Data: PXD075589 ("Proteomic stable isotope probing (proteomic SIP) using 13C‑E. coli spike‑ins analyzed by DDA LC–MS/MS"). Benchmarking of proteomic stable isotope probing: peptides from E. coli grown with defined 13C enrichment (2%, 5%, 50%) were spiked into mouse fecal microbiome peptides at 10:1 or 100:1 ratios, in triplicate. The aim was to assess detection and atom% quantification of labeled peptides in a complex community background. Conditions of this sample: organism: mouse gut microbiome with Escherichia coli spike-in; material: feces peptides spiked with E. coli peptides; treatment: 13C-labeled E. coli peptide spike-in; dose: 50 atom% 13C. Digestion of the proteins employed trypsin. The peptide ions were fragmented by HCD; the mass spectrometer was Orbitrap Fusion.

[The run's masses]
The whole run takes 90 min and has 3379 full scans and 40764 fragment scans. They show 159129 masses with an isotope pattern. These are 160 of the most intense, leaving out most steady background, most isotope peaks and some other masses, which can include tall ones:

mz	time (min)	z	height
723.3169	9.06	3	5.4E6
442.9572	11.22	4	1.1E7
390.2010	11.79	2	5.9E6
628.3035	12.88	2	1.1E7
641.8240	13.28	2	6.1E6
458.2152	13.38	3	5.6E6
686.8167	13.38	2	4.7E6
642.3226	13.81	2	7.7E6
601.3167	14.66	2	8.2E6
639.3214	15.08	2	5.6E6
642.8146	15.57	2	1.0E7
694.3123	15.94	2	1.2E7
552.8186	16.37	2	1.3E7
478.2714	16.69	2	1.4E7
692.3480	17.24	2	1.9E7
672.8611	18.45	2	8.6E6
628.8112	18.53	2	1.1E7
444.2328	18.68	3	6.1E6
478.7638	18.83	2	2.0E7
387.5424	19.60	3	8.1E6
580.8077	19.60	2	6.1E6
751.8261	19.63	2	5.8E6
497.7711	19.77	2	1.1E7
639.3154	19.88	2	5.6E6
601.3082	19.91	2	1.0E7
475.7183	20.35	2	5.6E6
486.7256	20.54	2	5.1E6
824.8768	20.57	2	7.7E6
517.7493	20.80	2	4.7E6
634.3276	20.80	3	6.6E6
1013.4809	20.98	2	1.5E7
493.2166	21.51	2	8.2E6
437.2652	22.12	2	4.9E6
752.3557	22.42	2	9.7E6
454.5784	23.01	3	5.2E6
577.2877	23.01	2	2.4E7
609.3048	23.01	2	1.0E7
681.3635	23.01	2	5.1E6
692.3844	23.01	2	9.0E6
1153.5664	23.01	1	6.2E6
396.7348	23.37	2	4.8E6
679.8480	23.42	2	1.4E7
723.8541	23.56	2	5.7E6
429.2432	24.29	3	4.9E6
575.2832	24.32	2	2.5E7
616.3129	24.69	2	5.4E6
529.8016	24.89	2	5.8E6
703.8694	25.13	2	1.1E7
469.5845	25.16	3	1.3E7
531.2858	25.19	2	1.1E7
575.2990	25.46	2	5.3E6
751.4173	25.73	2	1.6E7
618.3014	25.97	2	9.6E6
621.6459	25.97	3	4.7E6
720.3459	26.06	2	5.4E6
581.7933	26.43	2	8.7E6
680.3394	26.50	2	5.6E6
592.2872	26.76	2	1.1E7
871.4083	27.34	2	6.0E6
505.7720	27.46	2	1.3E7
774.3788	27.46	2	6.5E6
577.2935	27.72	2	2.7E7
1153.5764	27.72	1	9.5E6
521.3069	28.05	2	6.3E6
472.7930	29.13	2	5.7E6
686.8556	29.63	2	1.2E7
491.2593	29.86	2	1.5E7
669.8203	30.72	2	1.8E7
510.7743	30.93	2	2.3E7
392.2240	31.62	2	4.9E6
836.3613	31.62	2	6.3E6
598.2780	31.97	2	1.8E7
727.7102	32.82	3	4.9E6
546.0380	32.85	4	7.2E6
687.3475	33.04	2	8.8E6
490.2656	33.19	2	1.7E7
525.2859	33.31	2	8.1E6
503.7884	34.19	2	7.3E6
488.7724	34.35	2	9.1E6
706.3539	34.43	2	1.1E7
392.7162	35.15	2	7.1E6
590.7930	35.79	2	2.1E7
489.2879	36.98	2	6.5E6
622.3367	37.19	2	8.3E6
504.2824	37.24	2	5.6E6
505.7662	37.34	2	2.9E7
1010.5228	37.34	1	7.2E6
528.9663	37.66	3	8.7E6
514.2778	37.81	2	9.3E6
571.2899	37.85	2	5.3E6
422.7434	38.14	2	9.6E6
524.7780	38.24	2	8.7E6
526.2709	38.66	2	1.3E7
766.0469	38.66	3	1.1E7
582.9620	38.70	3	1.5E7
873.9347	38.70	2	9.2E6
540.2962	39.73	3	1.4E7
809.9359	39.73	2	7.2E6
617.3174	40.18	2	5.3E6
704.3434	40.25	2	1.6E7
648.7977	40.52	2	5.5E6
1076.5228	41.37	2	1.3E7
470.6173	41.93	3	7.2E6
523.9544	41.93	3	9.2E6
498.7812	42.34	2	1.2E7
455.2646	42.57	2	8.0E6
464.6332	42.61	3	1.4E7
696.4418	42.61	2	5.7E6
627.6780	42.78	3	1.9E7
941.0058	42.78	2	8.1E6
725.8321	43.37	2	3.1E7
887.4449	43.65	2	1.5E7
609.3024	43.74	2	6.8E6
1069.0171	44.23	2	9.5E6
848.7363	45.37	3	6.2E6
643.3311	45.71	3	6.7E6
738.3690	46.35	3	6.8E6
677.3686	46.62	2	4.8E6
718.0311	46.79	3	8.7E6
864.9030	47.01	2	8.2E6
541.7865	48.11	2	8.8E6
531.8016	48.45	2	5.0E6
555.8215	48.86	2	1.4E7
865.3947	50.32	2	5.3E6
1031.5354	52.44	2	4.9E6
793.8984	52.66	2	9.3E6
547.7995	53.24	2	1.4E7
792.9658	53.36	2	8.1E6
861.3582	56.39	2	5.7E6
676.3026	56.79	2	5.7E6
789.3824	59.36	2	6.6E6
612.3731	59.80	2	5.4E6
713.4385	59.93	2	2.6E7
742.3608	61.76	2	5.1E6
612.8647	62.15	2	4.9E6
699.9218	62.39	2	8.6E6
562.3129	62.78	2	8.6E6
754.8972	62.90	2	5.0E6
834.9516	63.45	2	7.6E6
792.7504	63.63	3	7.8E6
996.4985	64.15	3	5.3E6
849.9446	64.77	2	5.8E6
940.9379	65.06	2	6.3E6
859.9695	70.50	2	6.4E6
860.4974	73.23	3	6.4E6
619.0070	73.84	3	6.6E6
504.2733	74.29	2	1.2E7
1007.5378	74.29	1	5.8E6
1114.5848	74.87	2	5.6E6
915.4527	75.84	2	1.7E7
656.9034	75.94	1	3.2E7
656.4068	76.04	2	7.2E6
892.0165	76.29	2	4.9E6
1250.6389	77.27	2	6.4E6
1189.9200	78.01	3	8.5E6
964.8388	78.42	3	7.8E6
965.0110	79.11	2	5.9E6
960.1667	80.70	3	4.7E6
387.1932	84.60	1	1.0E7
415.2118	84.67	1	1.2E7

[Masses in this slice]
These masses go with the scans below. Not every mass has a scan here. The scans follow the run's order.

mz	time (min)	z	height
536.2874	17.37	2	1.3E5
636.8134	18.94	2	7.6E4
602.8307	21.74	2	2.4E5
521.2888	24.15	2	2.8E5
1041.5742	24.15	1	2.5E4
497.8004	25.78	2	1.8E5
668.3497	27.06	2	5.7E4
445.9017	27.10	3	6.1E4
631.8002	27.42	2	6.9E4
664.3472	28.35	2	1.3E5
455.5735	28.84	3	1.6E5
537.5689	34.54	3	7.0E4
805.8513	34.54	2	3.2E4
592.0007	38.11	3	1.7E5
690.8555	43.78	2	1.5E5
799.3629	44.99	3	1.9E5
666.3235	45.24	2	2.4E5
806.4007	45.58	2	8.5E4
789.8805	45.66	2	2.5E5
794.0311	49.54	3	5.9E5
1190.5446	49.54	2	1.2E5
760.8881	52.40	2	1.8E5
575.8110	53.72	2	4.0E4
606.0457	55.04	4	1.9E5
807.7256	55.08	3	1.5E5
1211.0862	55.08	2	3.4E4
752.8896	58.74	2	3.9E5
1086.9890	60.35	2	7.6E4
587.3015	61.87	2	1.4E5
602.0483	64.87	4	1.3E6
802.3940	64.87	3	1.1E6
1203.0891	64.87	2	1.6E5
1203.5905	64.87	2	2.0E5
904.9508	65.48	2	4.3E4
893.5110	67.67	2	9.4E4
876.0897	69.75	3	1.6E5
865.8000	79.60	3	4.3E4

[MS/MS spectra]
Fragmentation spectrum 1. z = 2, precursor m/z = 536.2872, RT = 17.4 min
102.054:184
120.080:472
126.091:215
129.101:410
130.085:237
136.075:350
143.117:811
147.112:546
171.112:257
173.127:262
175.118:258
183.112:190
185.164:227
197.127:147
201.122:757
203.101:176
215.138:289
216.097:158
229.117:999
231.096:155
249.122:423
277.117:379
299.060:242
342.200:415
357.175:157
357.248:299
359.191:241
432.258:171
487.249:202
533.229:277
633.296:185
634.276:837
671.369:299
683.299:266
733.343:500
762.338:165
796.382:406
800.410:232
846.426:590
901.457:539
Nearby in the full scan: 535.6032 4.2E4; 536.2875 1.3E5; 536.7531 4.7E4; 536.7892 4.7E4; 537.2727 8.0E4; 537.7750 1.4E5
Peptide matches:
1. GITEENAPLK, probability 99%
Fragment ions:
143.117 → a2
147.112 → y1
901.457 → y8
129.101 → y1-18
671.369 → y6
357.248 → y3
171.112 → b2
130.085 → y1-17
800.410 → y7
102.054 → imm. E

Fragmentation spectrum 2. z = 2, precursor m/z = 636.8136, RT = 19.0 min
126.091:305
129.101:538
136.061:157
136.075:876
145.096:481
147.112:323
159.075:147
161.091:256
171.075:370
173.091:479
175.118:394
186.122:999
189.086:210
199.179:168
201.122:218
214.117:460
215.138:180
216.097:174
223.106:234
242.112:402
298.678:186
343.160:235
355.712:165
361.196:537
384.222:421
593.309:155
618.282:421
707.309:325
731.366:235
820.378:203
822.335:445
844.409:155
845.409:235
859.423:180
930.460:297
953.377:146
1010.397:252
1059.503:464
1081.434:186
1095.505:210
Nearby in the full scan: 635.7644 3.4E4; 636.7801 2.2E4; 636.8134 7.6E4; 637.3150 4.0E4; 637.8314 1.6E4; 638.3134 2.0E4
Peptide matches:
1. NVEAQIAENER, probability 99%
Fragment ions:
186.122 → a2
1059.503 → y9
214.117 → b2
384.222 → internal AQIA
618.282 → y5
175.118 → y1
930.460 → y8
343.160 → b3
731.366 → y6
859.423 → y7

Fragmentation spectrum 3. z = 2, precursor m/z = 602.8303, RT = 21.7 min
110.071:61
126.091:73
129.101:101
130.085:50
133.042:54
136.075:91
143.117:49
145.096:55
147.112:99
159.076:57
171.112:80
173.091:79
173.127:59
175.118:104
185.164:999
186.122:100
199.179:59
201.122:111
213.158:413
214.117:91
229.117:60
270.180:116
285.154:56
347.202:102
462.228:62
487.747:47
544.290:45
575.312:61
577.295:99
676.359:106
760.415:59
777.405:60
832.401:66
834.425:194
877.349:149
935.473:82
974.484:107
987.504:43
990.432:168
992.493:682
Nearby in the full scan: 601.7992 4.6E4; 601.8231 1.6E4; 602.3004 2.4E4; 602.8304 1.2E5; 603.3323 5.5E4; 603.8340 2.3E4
Peptide matches:
1. VIGTGTTLDTAR, probability 99%
Fragment ions:
185.164 → a2
992.493 → y10
213.158 → b2
834.425 → y8
270.180 → b3
201.122 → internal LD-28
974.484 → y10-18
676.359 → y6
175.118 → y1
347.202 → y3
935.473 → y9
171.112 → internal IG
173.091 → internal TA
462.228 → y4
575.312 → y5
229.117 → internal LD
777.405 → y7
159.076 → internal GT
145.096 → internal TA-28
143.117 → internal IG-28
487.747 → y10-18^2
544.290 → y11-18^2

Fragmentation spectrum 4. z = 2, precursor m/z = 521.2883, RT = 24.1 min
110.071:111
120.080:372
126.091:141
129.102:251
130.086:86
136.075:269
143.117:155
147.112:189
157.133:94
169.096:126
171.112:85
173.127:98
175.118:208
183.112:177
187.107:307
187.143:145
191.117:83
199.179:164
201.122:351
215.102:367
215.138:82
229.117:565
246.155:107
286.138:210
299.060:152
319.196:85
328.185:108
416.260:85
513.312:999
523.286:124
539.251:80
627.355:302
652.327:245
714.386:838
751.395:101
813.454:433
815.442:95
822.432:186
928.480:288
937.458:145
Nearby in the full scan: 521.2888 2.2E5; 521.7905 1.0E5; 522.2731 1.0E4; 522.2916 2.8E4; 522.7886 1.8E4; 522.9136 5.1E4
Peptide matches:
1. LDVSNPGIAR, probability 99%
Fragment ions:
513.312 → y5
714.386 → y7
229.117 → b2
813.454 → y8
215.102 → internal DV
201.122 → a2
187.107 → internal VS
627.355 → y6
928.480 → y9
175.118 → y1
143.117 → internal GI-28
169.096 → internal VS-18
328.185 → b3
246.155 → y2
416.260 → y4
171.112 → internal GI

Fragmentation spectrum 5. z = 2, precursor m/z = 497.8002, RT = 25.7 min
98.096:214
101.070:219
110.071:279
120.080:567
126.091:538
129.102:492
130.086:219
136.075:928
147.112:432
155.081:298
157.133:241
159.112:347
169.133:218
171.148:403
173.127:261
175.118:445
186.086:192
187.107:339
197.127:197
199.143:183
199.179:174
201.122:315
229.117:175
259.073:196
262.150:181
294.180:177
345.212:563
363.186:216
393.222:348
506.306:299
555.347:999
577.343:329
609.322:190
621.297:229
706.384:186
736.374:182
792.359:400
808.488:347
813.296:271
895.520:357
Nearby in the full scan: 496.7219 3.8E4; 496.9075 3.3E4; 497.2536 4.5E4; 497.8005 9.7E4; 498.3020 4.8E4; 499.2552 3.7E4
Peptide matches:
1. VSGPVPLPTK, probability 99%
Fragment ions:
555.347 → y5
345.212 → y3
129.102 → y1-18
147.112 → y1
895.520 → y9
808.488 → y8
159.112 → a2
187.107 → b2
130.086 → y1-17
294.180 → internal PVP
Probably mixed in: SETHGGEDVAIFAR, 3+, precursor 496.91. Ions: y1 175.118, y3 393.222, y4 506.306, y5 577.343, b8 813.296

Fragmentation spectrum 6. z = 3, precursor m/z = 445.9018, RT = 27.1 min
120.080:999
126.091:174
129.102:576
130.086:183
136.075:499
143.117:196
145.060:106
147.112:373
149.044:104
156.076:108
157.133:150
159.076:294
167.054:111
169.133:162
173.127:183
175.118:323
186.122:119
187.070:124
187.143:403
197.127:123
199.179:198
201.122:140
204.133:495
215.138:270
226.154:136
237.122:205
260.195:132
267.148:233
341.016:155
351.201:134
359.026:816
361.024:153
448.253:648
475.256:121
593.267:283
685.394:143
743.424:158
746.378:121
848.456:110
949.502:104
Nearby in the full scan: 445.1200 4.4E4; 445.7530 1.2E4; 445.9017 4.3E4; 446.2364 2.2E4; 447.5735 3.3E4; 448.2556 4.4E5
Peptide matches:
1. DGTLTYLRPDGK, probability 90%
Fragment ions:
129.102 → y1-18
136.075 → imm. Y
204.133 → y2
147.112 → y1
130.086 → y1-17
685.394 → y6
475.256 → y8^2
186.122 → y2-18
848.456 → y7
145.060 → a2
949.502 → y8

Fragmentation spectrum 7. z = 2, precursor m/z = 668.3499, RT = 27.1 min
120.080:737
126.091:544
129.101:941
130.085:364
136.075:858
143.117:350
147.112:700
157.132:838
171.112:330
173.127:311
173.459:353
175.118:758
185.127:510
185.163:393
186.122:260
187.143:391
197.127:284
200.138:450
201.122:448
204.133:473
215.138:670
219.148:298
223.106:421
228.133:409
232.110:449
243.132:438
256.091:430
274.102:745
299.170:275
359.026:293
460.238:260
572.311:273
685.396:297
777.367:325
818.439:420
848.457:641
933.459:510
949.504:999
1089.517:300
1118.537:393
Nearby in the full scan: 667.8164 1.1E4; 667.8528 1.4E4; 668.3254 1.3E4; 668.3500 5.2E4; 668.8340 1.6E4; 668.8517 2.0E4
Same neutral mass as scan 6, in a different charge state and at about the same time. The peaks in common include scan 6's y1, y2, y6, y7 and y8.
Peptide matches:
1. DGTLTYLRPDGK, probability 99%
Fragment ions:
949.504 → y8
129.101 → y1-18
136.075 → imm. Y
274.102 → b3
147.112 → y1
848.457 → y7
204.133 → y2
256.091 → b3-18
130.085 → y1-17
685.396 → y6
572.311 → y5
186.122 → y2-18

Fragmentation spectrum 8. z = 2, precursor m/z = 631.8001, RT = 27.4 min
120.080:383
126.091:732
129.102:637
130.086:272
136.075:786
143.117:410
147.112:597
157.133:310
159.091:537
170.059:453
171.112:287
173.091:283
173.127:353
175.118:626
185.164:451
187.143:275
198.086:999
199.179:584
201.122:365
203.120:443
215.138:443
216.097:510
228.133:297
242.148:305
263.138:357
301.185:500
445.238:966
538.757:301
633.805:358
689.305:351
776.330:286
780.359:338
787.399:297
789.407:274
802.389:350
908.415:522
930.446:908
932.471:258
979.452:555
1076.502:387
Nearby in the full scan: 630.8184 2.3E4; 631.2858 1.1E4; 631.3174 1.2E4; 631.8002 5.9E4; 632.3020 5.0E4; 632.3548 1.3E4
Peptide matches:
1. WPAGAYVNNDR, probability 99%
Fragment ions:
136.075 → imm. Y
175.118 → y1
979.452 → y9
159.091 → imm. W
908.415 → y8
1076.502 → y10
780.359 → y6
538.757 → y10^2

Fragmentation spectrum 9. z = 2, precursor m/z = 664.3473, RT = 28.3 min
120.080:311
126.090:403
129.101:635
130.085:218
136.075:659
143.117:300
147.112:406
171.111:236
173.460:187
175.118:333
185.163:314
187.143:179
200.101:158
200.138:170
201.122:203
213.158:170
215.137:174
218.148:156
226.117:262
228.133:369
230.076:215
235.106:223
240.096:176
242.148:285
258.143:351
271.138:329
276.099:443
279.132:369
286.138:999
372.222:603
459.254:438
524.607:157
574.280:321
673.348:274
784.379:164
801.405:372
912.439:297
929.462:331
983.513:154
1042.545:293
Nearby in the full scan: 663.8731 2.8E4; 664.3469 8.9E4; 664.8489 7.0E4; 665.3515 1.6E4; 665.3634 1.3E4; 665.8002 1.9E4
Peptide matches:
1. EGVLQQVDSPQK, probability 99%
Fragment ions:
286.138 → b3
129.101 → y1-18
372.222 → y3
459.254 → y4
147.112 → y1
801.405 → y7
228.133 → internal QV
258.143 → a3
929.462 → y8
574.280 → y5
185.163 → internal VL-28
912.439 → y8-17
1042.545 → y9
242.148 → internal LQ
673.348 → y6
226.117 → internal PQ
130.085 → y1-17
213.158 → internal VL
200.138 → internal QV-28
784.379 → y7-17

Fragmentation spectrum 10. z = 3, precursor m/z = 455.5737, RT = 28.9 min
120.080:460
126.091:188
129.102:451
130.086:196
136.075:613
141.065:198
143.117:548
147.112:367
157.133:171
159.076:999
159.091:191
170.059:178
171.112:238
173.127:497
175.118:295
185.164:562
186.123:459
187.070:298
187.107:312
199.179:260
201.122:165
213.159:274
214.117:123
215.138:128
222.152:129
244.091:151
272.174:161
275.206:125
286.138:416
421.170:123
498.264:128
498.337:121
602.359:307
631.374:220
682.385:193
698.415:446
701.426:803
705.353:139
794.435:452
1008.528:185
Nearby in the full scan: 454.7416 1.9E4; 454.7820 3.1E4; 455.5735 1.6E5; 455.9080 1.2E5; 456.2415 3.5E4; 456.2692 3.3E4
Peptide matches: no peptide assigned

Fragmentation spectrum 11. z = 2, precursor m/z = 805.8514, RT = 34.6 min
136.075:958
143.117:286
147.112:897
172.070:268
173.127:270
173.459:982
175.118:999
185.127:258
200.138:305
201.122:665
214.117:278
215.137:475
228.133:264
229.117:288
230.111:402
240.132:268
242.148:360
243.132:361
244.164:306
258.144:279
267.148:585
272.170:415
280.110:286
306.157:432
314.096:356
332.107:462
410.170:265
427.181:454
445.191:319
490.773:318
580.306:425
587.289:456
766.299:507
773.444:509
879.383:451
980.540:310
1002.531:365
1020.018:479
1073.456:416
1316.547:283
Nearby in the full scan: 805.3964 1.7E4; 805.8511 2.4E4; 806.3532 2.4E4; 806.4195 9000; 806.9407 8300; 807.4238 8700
Peptide matches:
1. FFDQGHLSEDEMR, probability 99%
Fragment ions:
175.118 → y1
267.148 → a2
766.299 → y6
332.107 → internal SED
879.383 → y7
306.157 → y2
1073.456 → y9
314.096 → internal SED-18
445.191 → internal LSED
1316.547 → y11
410.170 → b3

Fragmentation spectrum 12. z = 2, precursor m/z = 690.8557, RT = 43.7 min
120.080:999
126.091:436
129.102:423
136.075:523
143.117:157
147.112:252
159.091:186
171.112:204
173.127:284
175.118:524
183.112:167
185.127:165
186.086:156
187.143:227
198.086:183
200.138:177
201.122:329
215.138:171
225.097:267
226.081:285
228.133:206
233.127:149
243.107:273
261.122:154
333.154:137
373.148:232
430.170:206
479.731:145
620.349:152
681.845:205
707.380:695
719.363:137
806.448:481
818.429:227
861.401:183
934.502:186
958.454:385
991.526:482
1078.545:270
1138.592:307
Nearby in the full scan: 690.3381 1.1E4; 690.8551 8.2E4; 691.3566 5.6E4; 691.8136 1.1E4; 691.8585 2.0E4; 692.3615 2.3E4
Peptide matches: no reliable match

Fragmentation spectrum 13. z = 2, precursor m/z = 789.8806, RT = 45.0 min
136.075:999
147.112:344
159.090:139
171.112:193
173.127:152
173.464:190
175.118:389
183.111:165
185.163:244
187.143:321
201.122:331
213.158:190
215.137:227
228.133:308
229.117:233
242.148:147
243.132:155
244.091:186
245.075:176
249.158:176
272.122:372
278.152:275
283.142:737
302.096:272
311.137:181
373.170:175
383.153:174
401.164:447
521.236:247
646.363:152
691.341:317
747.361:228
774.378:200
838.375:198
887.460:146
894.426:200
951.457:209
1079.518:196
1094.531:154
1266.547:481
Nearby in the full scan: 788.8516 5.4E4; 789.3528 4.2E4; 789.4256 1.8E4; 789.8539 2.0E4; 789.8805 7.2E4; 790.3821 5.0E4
Peptide matches:
1. VGDEVQIM(+15.99)GLGADMK, probability 99%
Fragment ions:
401.164 → b4
272.122 → b3
147.112 → y1
691.341 → y7
228.133 → internal GLG
278.152 → y2
302.096 → internal GDE
521.236 → y5
951.457 → y9
774.378 → y8-64
838.375 → y8
1079.518 → y10
244.091 → internal GAD
373.170 → a4
383.153 → b4-18
242.148 → internal LGA
887.460 → y9-64

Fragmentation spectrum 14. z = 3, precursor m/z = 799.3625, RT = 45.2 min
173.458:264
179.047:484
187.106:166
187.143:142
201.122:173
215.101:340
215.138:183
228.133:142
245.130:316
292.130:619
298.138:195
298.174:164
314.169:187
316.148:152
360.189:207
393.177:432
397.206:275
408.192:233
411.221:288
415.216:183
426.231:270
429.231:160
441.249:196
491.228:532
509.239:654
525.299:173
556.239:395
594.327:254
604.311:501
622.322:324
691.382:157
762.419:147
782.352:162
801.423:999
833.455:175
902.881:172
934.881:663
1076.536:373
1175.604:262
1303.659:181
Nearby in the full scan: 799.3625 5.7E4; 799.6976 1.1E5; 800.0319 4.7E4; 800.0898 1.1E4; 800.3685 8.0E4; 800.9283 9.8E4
Peptide matches:
1. VDVTLPSSYHGAVC(+57.02)GLC(+57.02)GNM(+15.99)DK, probability 60%
2. other, probability 40%
Fragment ions:
934.881 → y17^2
215.101 → b2
397.206 → b4-18
314.169 → b3
415.216 → b4
187.106 → a2

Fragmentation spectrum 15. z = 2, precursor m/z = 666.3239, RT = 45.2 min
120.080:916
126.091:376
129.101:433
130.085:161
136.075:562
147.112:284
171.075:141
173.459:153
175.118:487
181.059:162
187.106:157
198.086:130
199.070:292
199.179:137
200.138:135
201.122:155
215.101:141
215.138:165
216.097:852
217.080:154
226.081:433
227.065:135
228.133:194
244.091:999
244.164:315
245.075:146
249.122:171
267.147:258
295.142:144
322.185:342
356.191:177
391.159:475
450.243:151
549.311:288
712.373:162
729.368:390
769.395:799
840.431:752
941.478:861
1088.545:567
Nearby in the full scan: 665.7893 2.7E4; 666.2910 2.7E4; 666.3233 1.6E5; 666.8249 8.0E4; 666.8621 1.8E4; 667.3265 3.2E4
Peptide matches:
1. NEFTAGYVQFR, probability 99%
Fragment ions:
244.091 → b2
120.080 → imm. F
941.478 → y8
216.097 → a2
769.395 → y6
840.431 → y7
1088.545 → y9
136.075 → imm. Y
175.118 → y1
391.159 → b3
226.081 → b2-18
322.185 → y2
549.311 → y4
228.133 → internal VQ
249.122 → internal FT
712.373 → y5
450.243 → y3
200.138 → internal VQ-28
227.065 → b2-17

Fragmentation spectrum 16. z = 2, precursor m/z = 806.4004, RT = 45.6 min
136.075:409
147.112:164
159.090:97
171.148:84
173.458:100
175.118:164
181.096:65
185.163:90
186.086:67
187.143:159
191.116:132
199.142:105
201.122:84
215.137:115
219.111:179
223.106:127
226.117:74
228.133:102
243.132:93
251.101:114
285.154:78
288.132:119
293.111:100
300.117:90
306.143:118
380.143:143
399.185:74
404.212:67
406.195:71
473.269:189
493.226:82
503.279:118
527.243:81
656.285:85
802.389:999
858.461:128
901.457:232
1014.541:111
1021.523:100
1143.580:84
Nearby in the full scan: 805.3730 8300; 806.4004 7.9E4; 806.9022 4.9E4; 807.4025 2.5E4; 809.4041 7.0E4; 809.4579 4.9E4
Peptide matches:
1. FASYELVPTDVQDK, probability 99%
Fragment ions:
802.389 → y7
136.075 → imm. Y
901.457 → y8
219.111 → b2
147.112 → y1
380.143 → internal SYE
191.116 → a2
223.106 → internal SY-28
288.132 → b3-18
306.143 → b3
215.137 → internal EL-28
251.101 → internal SY
1014.541 → y9
228.133 → internal VQ
293.111 → internal YE
243.132 → internal EL
656.285 → internal PTDVQD
1143.580 → y10
493.226 → internal SYEL
406.195 → internal YEL

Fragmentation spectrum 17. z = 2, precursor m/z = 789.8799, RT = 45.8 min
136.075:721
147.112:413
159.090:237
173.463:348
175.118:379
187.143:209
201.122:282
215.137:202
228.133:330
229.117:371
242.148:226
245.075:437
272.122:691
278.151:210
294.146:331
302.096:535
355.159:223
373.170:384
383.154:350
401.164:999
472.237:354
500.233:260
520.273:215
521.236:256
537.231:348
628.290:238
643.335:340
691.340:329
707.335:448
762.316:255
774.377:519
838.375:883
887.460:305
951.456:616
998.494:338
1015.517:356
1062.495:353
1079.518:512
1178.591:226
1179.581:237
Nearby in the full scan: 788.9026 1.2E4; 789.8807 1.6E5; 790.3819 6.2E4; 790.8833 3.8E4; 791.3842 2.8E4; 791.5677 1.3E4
Same precursor as scan 13. A modification may sit on another residue here, which would move the fragments between the two sites. The peaks in common include that scan's b3, b4, y1, y8, y9 and y10.
Peptide matches:
1. VGDEVQIMGLGADM(+15.99)K, probability 70%
2. VGDEVQIM(+15.99)GLGADMK, probability 25%
Positional isomers that this scan does not fully resolve.
Fragment ions under the best match:
401.164 → b4
838.375 → y8
272.122 → b3
951.456 → y9
302.096 → internal GDE
774.377 → y8-64
1079.518 → y10
707.335 → y7
245.075 → internal DE
147.112 → y1
373.170 → a4
229.117 → internal EV
1015.517 → y10-64
472.237 → a5
1062.495 → y10-17
383.154 → b4-18
537.231 → y5
643.335 → y7-64
294.146 → y2
228.133 → internal VQ
887.460 → y9-64
201.122 → internal EV-28
500.233 → b5
628.290 → b6
242.148 → internal QI
1178.591 → y11

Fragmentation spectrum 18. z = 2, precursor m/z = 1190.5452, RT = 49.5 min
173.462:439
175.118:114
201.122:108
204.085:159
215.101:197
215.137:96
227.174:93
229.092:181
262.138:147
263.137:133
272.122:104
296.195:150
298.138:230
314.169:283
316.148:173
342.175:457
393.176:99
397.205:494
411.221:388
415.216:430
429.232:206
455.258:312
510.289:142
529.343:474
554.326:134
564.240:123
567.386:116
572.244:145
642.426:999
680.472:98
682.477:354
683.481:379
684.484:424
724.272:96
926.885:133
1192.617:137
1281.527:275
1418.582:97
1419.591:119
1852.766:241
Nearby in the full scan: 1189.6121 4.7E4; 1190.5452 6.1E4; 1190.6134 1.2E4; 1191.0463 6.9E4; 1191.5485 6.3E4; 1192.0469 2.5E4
Peptide matches:
1. VDVTLPSSYHGAVC(+57.02)GLC(+57.02)GNMDK, probability 90%
Fragment ions:
397.205 → b4-18
415.216 → b4
314.169 → b3
1281.527 → y12
1852.766 → y17
298.138 → internal DVT-18
429.232 → internal DVTL
215.101 → b2
316.148 → internal DVT
262.138 → y2
572.244 → internal PSSYH
510.289 → b5-18
926.885 → y17^2
564.240 → y5
1419.591 → y13 13C
272.122 → internal PSS
393.176 → y3
1418.582 → y13
724.272 → y6

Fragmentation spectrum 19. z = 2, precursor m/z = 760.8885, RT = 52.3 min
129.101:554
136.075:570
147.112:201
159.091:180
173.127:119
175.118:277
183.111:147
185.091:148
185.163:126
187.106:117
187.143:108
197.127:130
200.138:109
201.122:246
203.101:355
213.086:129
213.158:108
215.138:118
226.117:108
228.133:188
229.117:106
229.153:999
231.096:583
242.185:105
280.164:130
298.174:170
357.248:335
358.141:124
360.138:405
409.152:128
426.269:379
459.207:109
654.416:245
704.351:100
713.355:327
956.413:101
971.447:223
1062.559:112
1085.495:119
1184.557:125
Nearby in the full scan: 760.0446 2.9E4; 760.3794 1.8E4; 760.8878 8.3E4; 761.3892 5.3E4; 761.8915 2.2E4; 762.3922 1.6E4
Peptide matches:
1. TEEVM(+15.99)FNPSLKPL, probability 99%
Fragment ions:
229.153 → y2
231.096 → b2
360.138 → b3
426.269 → internal PSLK
203.101 → a2
357.248 → y3
654.416 → y6
298.174 → internal PSL
280.164 → internal PSL-18
213.086 → b2-18
409.152 → internal M(+15.99)FN
1062.559 → y9
459.207 → b4

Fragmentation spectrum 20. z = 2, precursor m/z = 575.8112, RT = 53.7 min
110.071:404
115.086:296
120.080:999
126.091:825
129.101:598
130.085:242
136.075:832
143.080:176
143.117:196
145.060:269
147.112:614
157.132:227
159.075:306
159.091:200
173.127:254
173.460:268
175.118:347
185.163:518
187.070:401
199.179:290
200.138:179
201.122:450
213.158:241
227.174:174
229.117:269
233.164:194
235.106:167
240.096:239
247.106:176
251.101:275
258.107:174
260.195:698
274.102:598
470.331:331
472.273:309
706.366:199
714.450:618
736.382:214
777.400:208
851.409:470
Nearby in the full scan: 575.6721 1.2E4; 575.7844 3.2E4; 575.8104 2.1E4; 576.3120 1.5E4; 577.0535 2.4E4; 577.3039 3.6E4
Peptide matches:
1. SGEYPFPLIK, probability 90%
Fragment ions:
120.080 → imm. F
136.075 → imm. Y
260.195 → y2
714.450 → y6
147.112 → y1
274.102 → b3
129.101 → y1-18
470.331 → y4
145.060 → b2
130.085 → y1-17

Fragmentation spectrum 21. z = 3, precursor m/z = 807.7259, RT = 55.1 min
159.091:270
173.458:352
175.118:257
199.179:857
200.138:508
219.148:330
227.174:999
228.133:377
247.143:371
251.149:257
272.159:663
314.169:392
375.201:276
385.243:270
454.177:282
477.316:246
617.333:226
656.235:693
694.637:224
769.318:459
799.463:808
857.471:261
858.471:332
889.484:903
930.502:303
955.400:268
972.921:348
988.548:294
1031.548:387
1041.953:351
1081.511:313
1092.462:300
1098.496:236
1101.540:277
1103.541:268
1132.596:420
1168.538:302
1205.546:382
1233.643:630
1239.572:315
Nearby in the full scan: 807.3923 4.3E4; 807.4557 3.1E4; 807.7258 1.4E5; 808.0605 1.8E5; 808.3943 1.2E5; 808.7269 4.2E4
Peptide matches:
1. IIIHGFIDKGEENWLSDM(+15.99)C(+57.02)K, probability 90%
Fragment ions:
227.174 → b2
199.179 → a2
656.235 → y5
769.318 → y6
972.921 → y16^2
454.177 → y3
159.091 → imm. W
955.400 → y7
477.316 → b4
694.637 → y17^3

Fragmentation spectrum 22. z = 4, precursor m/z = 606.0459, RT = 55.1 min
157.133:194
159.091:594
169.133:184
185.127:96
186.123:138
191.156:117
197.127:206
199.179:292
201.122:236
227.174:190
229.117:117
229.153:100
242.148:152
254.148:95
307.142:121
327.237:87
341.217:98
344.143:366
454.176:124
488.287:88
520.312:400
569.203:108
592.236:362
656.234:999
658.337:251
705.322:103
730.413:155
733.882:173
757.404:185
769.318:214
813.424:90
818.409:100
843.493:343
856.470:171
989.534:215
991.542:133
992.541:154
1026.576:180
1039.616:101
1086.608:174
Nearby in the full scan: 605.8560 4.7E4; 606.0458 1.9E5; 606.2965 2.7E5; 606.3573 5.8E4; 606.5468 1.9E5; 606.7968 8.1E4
The same neutral mass as scan 21, at another charge and at about the same time. Recurring here: that scan's b2, y3, y5 and y6.
Peptide matches:
1. IIIHGFIDKGEENWLSDM(+15.99)C(+57.02)K, probability 90%
Fragment ions:
656.234 → y5
159.091 → imm. W
592.236 → y5-64
199.179 → a2
769.318 → y6
227.174 → b2
733.882 → b13^2
454.176 → y3
307.142 → y2
569.203 → y4
705.322 → y6-64
818.409 → b14-17^2

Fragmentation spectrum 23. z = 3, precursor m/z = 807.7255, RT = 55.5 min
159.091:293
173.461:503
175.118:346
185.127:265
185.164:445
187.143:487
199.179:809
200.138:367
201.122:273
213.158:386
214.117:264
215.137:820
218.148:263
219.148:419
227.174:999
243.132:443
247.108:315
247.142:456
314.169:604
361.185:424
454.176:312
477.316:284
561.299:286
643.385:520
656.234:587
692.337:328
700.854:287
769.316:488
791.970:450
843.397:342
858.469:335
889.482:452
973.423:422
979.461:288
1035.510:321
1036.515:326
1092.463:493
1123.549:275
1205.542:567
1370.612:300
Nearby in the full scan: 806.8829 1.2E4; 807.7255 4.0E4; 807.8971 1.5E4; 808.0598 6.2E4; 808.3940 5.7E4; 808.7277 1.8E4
The same neutral mass as scan 22, at another charge and at about the same time. Shared peaks include that scan's b2, y3, y5 and y6.
Peptide matches:
1. IIIHGFIDKGEENWLSDM(+15.99)C(+57.02)K, probability 90%
Fragment ions:
227.174 → b2
199.179 → a2
656.234 → y5
769.316 → y6
454.176 → y3
159.091 → imm. W
477.316 → b4

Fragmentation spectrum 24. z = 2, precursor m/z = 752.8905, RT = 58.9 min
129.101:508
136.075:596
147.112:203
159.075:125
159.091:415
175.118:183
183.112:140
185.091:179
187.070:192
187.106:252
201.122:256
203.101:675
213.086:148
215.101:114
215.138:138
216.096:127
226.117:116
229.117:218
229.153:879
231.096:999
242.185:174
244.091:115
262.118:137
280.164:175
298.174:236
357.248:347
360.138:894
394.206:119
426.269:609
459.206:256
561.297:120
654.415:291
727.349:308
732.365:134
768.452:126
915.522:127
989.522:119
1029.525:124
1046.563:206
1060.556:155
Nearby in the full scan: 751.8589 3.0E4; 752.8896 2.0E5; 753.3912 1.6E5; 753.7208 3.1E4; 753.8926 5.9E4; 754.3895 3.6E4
Against scan 19, this peptide measures about 16.00 Da lighter. The peaks in common include that scan's b2, b3, b4, y2, y3 and y6. Moved by the same mass: scan 19's y9 to 1046.563.
Peptide matches:
1. TEEVMFNPSLKPL, probability 99%
Fragment ions:
231.096 → b2
360.138 → b3
229.153 → y2
203.101 → a2
426.269 → internal PSLK
357.248 → y3
654.415 → y6
201.122 → internal SL
459.206 → b4
298.174 → internal PSL
229.117 → internal EV
1046.563 → y9
185.091 → internal PS
280.164 → internal PSL-18
242.185 → internal LK
213.086 → b2-18
183.112 → internal SL-18
262.118 → internal FN
915.522 → y8
768.452 → y7

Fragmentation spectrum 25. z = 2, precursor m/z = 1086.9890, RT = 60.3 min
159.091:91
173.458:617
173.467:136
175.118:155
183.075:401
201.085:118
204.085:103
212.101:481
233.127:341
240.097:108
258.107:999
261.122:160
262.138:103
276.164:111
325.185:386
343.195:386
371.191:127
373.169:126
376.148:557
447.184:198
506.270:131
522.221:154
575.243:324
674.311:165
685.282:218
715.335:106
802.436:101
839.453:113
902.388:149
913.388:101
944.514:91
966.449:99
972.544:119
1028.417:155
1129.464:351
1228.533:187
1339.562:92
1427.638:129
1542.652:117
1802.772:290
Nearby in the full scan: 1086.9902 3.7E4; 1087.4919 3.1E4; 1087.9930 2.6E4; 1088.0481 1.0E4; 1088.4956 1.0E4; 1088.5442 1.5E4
Peptide matches:
1. EAGIPYDAQVTDIDYMEDK, probability 99%
Fragment ions:
258.107 → b3
376.148 → internal PYD
183.075 → b2-18
343.195 → a4
1129.464 → y9
233.127 → internal PY-28
575.243 → internal PYDAQ
1802.772 → y15
685.282 → y5
447.184 → internal PYDA
1228.533 → y10
674.311 → internal PYDAQV
261.122 → internal PY
1028.417 → y8
522.221 → y4
1427.638 → y12
371.191 → b4
373.169 → y3-18
201.085 → b2
1542.652 → y13
240.097 → b3-18
262.138 → y2
913.388 → y7
1339.562 → y11-17

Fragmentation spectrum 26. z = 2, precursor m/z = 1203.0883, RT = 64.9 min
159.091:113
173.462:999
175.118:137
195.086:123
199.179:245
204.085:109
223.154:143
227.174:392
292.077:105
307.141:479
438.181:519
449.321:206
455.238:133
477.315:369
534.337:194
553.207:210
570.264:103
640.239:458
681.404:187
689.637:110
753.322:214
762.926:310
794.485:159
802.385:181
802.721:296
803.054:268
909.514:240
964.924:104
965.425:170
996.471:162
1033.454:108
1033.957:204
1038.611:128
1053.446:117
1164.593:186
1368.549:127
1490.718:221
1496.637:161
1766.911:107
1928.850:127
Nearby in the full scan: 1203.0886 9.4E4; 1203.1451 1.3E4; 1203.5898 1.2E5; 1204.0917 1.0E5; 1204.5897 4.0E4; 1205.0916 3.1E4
Relative to scan 22, this peptide measures about 15.99 Da lighter. The peaks in common include that scan's b2 and y2. Shifted by that mass: that scan's y3 to 438.181, y4 to 553.207, y5 to 640.239, y6 to 753.322.
Peptide matches:
1. IIIHGFIDKGEENWLSDMC(+57.02)K, probability 99%
Fragment ions:
438.181 → y3
307.141 → y2
640.239 → y5
227.174 → b2
477.315 → b4
199.179 → a2
909.514 → b8
753.322 → y6
553.207 → y4
449.321 → a4
1033.957 → y17^2 13C
534.337 → b5
681.404 → b6
965.425 → y16^2 13C
1496.637 → y12
794.485 → b7
455.238 → internal IHGF
1928.850 → y16
1368.549 → y11
195.086 → internal HG
1053.446 → y8
159.091 → imm. W
1033.454 → y17^2
292.077 → internal MC(+57.02)
964.924 → y16^2

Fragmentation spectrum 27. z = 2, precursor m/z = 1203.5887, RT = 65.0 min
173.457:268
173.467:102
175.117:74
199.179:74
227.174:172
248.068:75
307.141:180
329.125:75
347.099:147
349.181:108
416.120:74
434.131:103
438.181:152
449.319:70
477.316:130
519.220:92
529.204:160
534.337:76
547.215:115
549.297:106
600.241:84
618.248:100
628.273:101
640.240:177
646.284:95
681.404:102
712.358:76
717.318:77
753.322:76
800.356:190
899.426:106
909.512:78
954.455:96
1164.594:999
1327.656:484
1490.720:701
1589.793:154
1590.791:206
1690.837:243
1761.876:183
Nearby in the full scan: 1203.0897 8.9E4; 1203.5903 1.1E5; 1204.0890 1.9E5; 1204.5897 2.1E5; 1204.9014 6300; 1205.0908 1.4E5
Peptide matches:
1. IIIHGFIDKGEENWLSDMC(+57.02)K selected as M+1, probability 90%
Fragment ions:
307.141 → y2
640.240 → y5
227.174 → b2
438.181 → y3
477.316 → b4
681.404 → b6
909.512 → b8
753.322 → y6
534.337 → b5
199.179 → a2
449.319 → a4

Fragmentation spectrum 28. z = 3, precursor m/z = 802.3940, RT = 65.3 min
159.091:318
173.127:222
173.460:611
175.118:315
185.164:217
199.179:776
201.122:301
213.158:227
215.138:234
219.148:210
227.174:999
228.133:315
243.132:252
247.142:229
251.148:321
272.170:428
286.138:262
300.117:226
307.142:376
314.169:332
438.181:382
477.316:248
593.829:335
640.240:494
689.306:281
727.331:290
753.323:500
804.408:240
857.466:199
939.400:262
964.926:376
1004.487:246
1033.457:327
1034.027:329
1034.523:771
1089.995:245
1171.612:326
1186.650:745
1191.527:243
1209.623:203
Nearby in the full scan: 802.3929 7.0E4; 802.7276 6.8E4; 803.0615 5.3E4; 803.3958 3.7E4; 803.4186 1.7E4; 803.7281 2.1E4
Same neutral mass as scan 26, at another charge and at about the same time. Shared peaks include that scan's b2, b4, y2, y3, y5, y6, y16^2 and y17^2.
Peptide matches:
1. IIIHGFIDKGEENWLSDMC(+57.02)K, probability 90%
Fragment ions:
227.174 → b2
199.179 → a2
753.323 → y6
640.240 → y5
438.181 → y3
964.926 → y16^2
307.142 → y2
1033.457 → y17^2
159.091 → imm. W
689.306 → y17^3
939.400 → y7
477.316 → b4
1089.995 → y18^2

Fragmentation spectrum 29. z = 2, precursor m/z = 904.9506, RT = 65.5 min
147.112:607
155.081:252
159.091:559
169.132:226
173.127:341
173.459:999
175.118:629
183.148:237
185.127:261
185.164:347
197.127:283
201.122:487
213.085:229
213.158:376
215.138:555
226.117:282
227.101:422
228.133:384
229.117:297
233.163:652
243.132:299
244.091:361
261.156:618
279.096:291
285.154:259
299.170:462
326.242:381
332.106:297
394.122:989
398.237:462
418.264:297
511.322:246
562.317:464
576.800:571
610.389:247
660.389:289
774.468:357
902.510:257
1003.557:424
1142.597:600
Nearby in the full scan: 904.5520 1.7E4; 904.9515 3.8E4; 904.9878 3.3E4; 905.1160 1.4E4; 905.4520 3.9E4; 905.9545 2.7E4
Peptide matches:
1. YDDLNNATEILETGIK, probability 90%
Fragment ions:
394.122 → b3
147.112 → y1
1003.557 → y9
418.264 → y4
279.096 → b2
660.389 → y6
902.510 → y8

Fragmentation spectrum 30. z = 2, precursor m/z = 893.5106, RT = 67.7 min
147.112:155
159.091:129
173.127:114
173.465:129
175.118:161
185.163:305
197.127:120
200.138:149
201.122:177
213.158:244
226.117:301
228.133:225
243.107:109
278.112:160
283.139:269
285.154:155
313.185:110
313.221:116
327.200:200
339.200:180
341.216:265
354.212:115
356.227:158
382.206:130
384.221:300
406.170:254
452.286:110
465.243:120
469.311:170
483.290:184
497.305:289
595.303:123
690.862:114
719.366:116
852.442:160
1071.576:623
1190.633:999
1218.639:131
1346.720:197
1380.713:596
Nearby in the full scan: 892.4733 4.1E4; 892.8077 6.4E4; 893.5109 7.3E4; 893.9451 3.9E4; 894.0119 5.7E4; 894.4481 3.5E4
Peptide matches:
1. VIAGVGVPQLSAVYDVAK, probability 90%
Fragment ions:
1190.633 → y11
185.163 → a2
497.305 → b6
341.216 → b4
213.158 → b2
228.133 → internal AGV
1346.720 → y13
339.200 → internal PQL
201.122 → y2-17
469.311 → a6
852.442 → y8
147.112 → y1
285.154 → internal AGVG
200.138 → y2-18
595.303 → y5
313.221 → a4
313.185 → internal GVGV
Probably mixed in: GPQVTVDGEVVTLPVATGHVSVTAEGR, 3+, precursor 892.47. Ions: y1 175.118, b3 283.139, b4 382.206, y7 719.366, y14 1380.713

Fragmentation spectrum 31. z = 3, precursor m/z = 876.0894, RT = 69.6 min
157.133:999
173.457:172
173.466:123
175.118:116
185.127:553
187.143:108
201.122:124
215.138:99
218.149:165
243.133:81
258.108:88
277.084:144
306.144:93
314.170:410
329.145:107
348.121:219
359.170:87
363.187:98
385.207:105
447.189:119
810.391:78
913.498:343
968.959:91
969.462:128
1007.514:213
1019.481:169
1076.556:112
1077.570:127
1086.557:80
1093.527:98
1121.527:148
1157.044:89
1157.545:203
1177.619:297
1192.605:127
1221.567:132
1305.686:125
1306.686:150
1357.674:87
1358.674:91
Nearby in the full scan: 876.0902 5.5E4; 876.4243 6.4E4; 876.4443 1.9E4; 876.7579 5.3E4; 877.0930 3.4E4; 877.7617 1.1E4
Peptide matches:
1. AIEAGFTSVMFDGSHYPIEENIAK, probability 90%
Fragment ions:
157.133 → a2
185.127 → b2
314.170 → b3
913.498 → y8
1157.545 → y21^2 13C
1019.481 → y18^2
218.149 → y2
1121.527 → y20^2
1221.567 → y22^2
969.462 → y17^2 13C
201.122 → y2-17
1076.556 → y9
385.207 → b4
215.138 → internal IE-28
306.144 → internal GFT
1358.674 → y12 13C
968.959 → y17^2
1157.044 → y21^2
258.108 → internal EAG
1357.674 → y12
243.133 → internal IE
810.391 → y14^2

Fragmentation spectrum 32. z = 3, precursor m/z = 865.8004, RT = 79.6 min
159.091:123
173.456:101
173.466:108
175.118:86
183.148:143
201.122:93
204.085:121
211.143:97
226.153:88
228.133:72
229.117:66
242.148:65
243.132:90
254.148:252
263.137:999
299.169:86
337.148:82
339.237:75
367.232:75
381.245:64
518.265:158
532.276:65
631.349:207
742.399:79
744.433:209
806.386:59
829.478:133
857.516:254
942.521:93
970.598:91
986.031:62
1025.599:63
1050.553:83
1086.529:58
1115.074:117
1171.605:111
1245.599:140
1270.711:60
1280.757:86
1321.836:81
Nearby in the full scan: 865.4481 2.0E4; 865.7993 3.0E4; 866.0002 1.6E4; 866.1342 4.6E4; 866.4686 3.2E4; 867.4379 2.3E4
Peptide matches:
1. GPVLEEMVNDLKDGQILLIQNTR, probability 99%
Fragment ions:
857.516 → y7
254.148 → b3
744.433 → y6
631.349 → y5
518.265 → y4
1115.074 → y19^2
970.598 → y8
226.153 → a3
175.118 → y1
299.169 → internal GQI
1050.553 → y18^2
367.232 → b4
339.237 → a4
986.031 → y17^2
1270.711 → y11

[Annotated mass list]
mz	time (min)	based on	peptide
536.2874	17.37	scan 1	GITEENAPLK
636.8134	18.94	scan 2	NVEAQIAENER
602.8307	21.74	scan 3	VIGTGTTLDTAR
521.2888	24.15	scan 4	LDVSNPGIAR
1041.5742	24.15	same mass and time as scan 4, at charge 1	LDVSNPGIAR
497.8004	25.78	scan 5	VSGPVPLPTK
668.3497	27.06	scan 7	DGTLTYLRPDGK
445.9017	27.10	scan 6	DGTLTYLRPDGK
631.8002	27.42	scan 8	WPAGAYVNNDR
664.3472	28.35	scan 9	EGVLQQVDSPQK
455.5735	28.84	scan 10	no label
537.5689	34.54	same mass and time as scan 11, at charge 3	FFDQGHLSEDEMR
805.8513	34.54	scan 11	FFDQGHLSEDEMR
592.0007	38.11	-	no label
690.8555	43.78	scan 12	no label
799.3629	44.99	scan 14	VDVTLPSSYHGAVC(+57.02)GLC(+57.02)GNM(+15.99)DK (uncertain)
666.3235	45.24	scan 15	NEFTAGYVQFR
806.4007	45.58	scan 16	FASYELVPTDVQDK
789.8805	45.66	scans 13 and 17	VGDEVQIM(+15.99)GLGADMK
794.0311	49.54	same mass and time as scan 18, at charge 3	VDVTLPSSYHGAVC(+57.02)GLC(+57.02)GNMDK
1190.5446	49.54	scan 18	VDVTLPSSYHGAVC(+57.02)GLC(+57.02)GNMDK
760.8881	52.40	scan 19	TEEVM(+15.99)FNPSLKPL
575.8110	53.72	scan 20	SGEYPFPLIK
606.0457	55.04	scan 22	IIIHGFIDKGEENWLSDM(+15.99)C(+57.02)K
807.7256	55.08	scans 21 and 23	IIIHGFIDKGEENWLSDM(+15.99)C(+57.02)K
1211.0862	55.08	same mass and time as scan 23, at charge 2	IIIHGFIDKGEENWLSDM(+15.99)C(+57.02)K
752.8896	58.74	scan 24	TEEVMFNPSLKPL
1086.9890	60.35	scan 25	EAGIPYDAQVTDIDYMEDK
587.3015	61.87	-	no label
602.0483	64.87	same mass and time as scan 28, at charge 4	IIIHGFIDKGEENWLSDMC(+57.02)K
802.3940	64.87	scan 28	IIIHGFIDKGEENWLSDMC(+57.02)K
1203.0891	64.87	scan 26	IIIHGFIDKGEENWLSDMC(+57.02)K
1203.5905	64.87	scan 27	IIIHGFIDKGEENWLSDMC(+57.02)K selected as M+1
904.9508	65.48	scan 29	YDDLNNATEILETGIK
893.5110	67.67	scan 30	VIAGVGVPQLSAVYDVAK
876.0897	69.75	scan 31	AIEAGFTSVMFDGSHYPIEENIAK
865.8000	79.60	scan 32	GPVLEEMVNDLKDGQILLIQNTR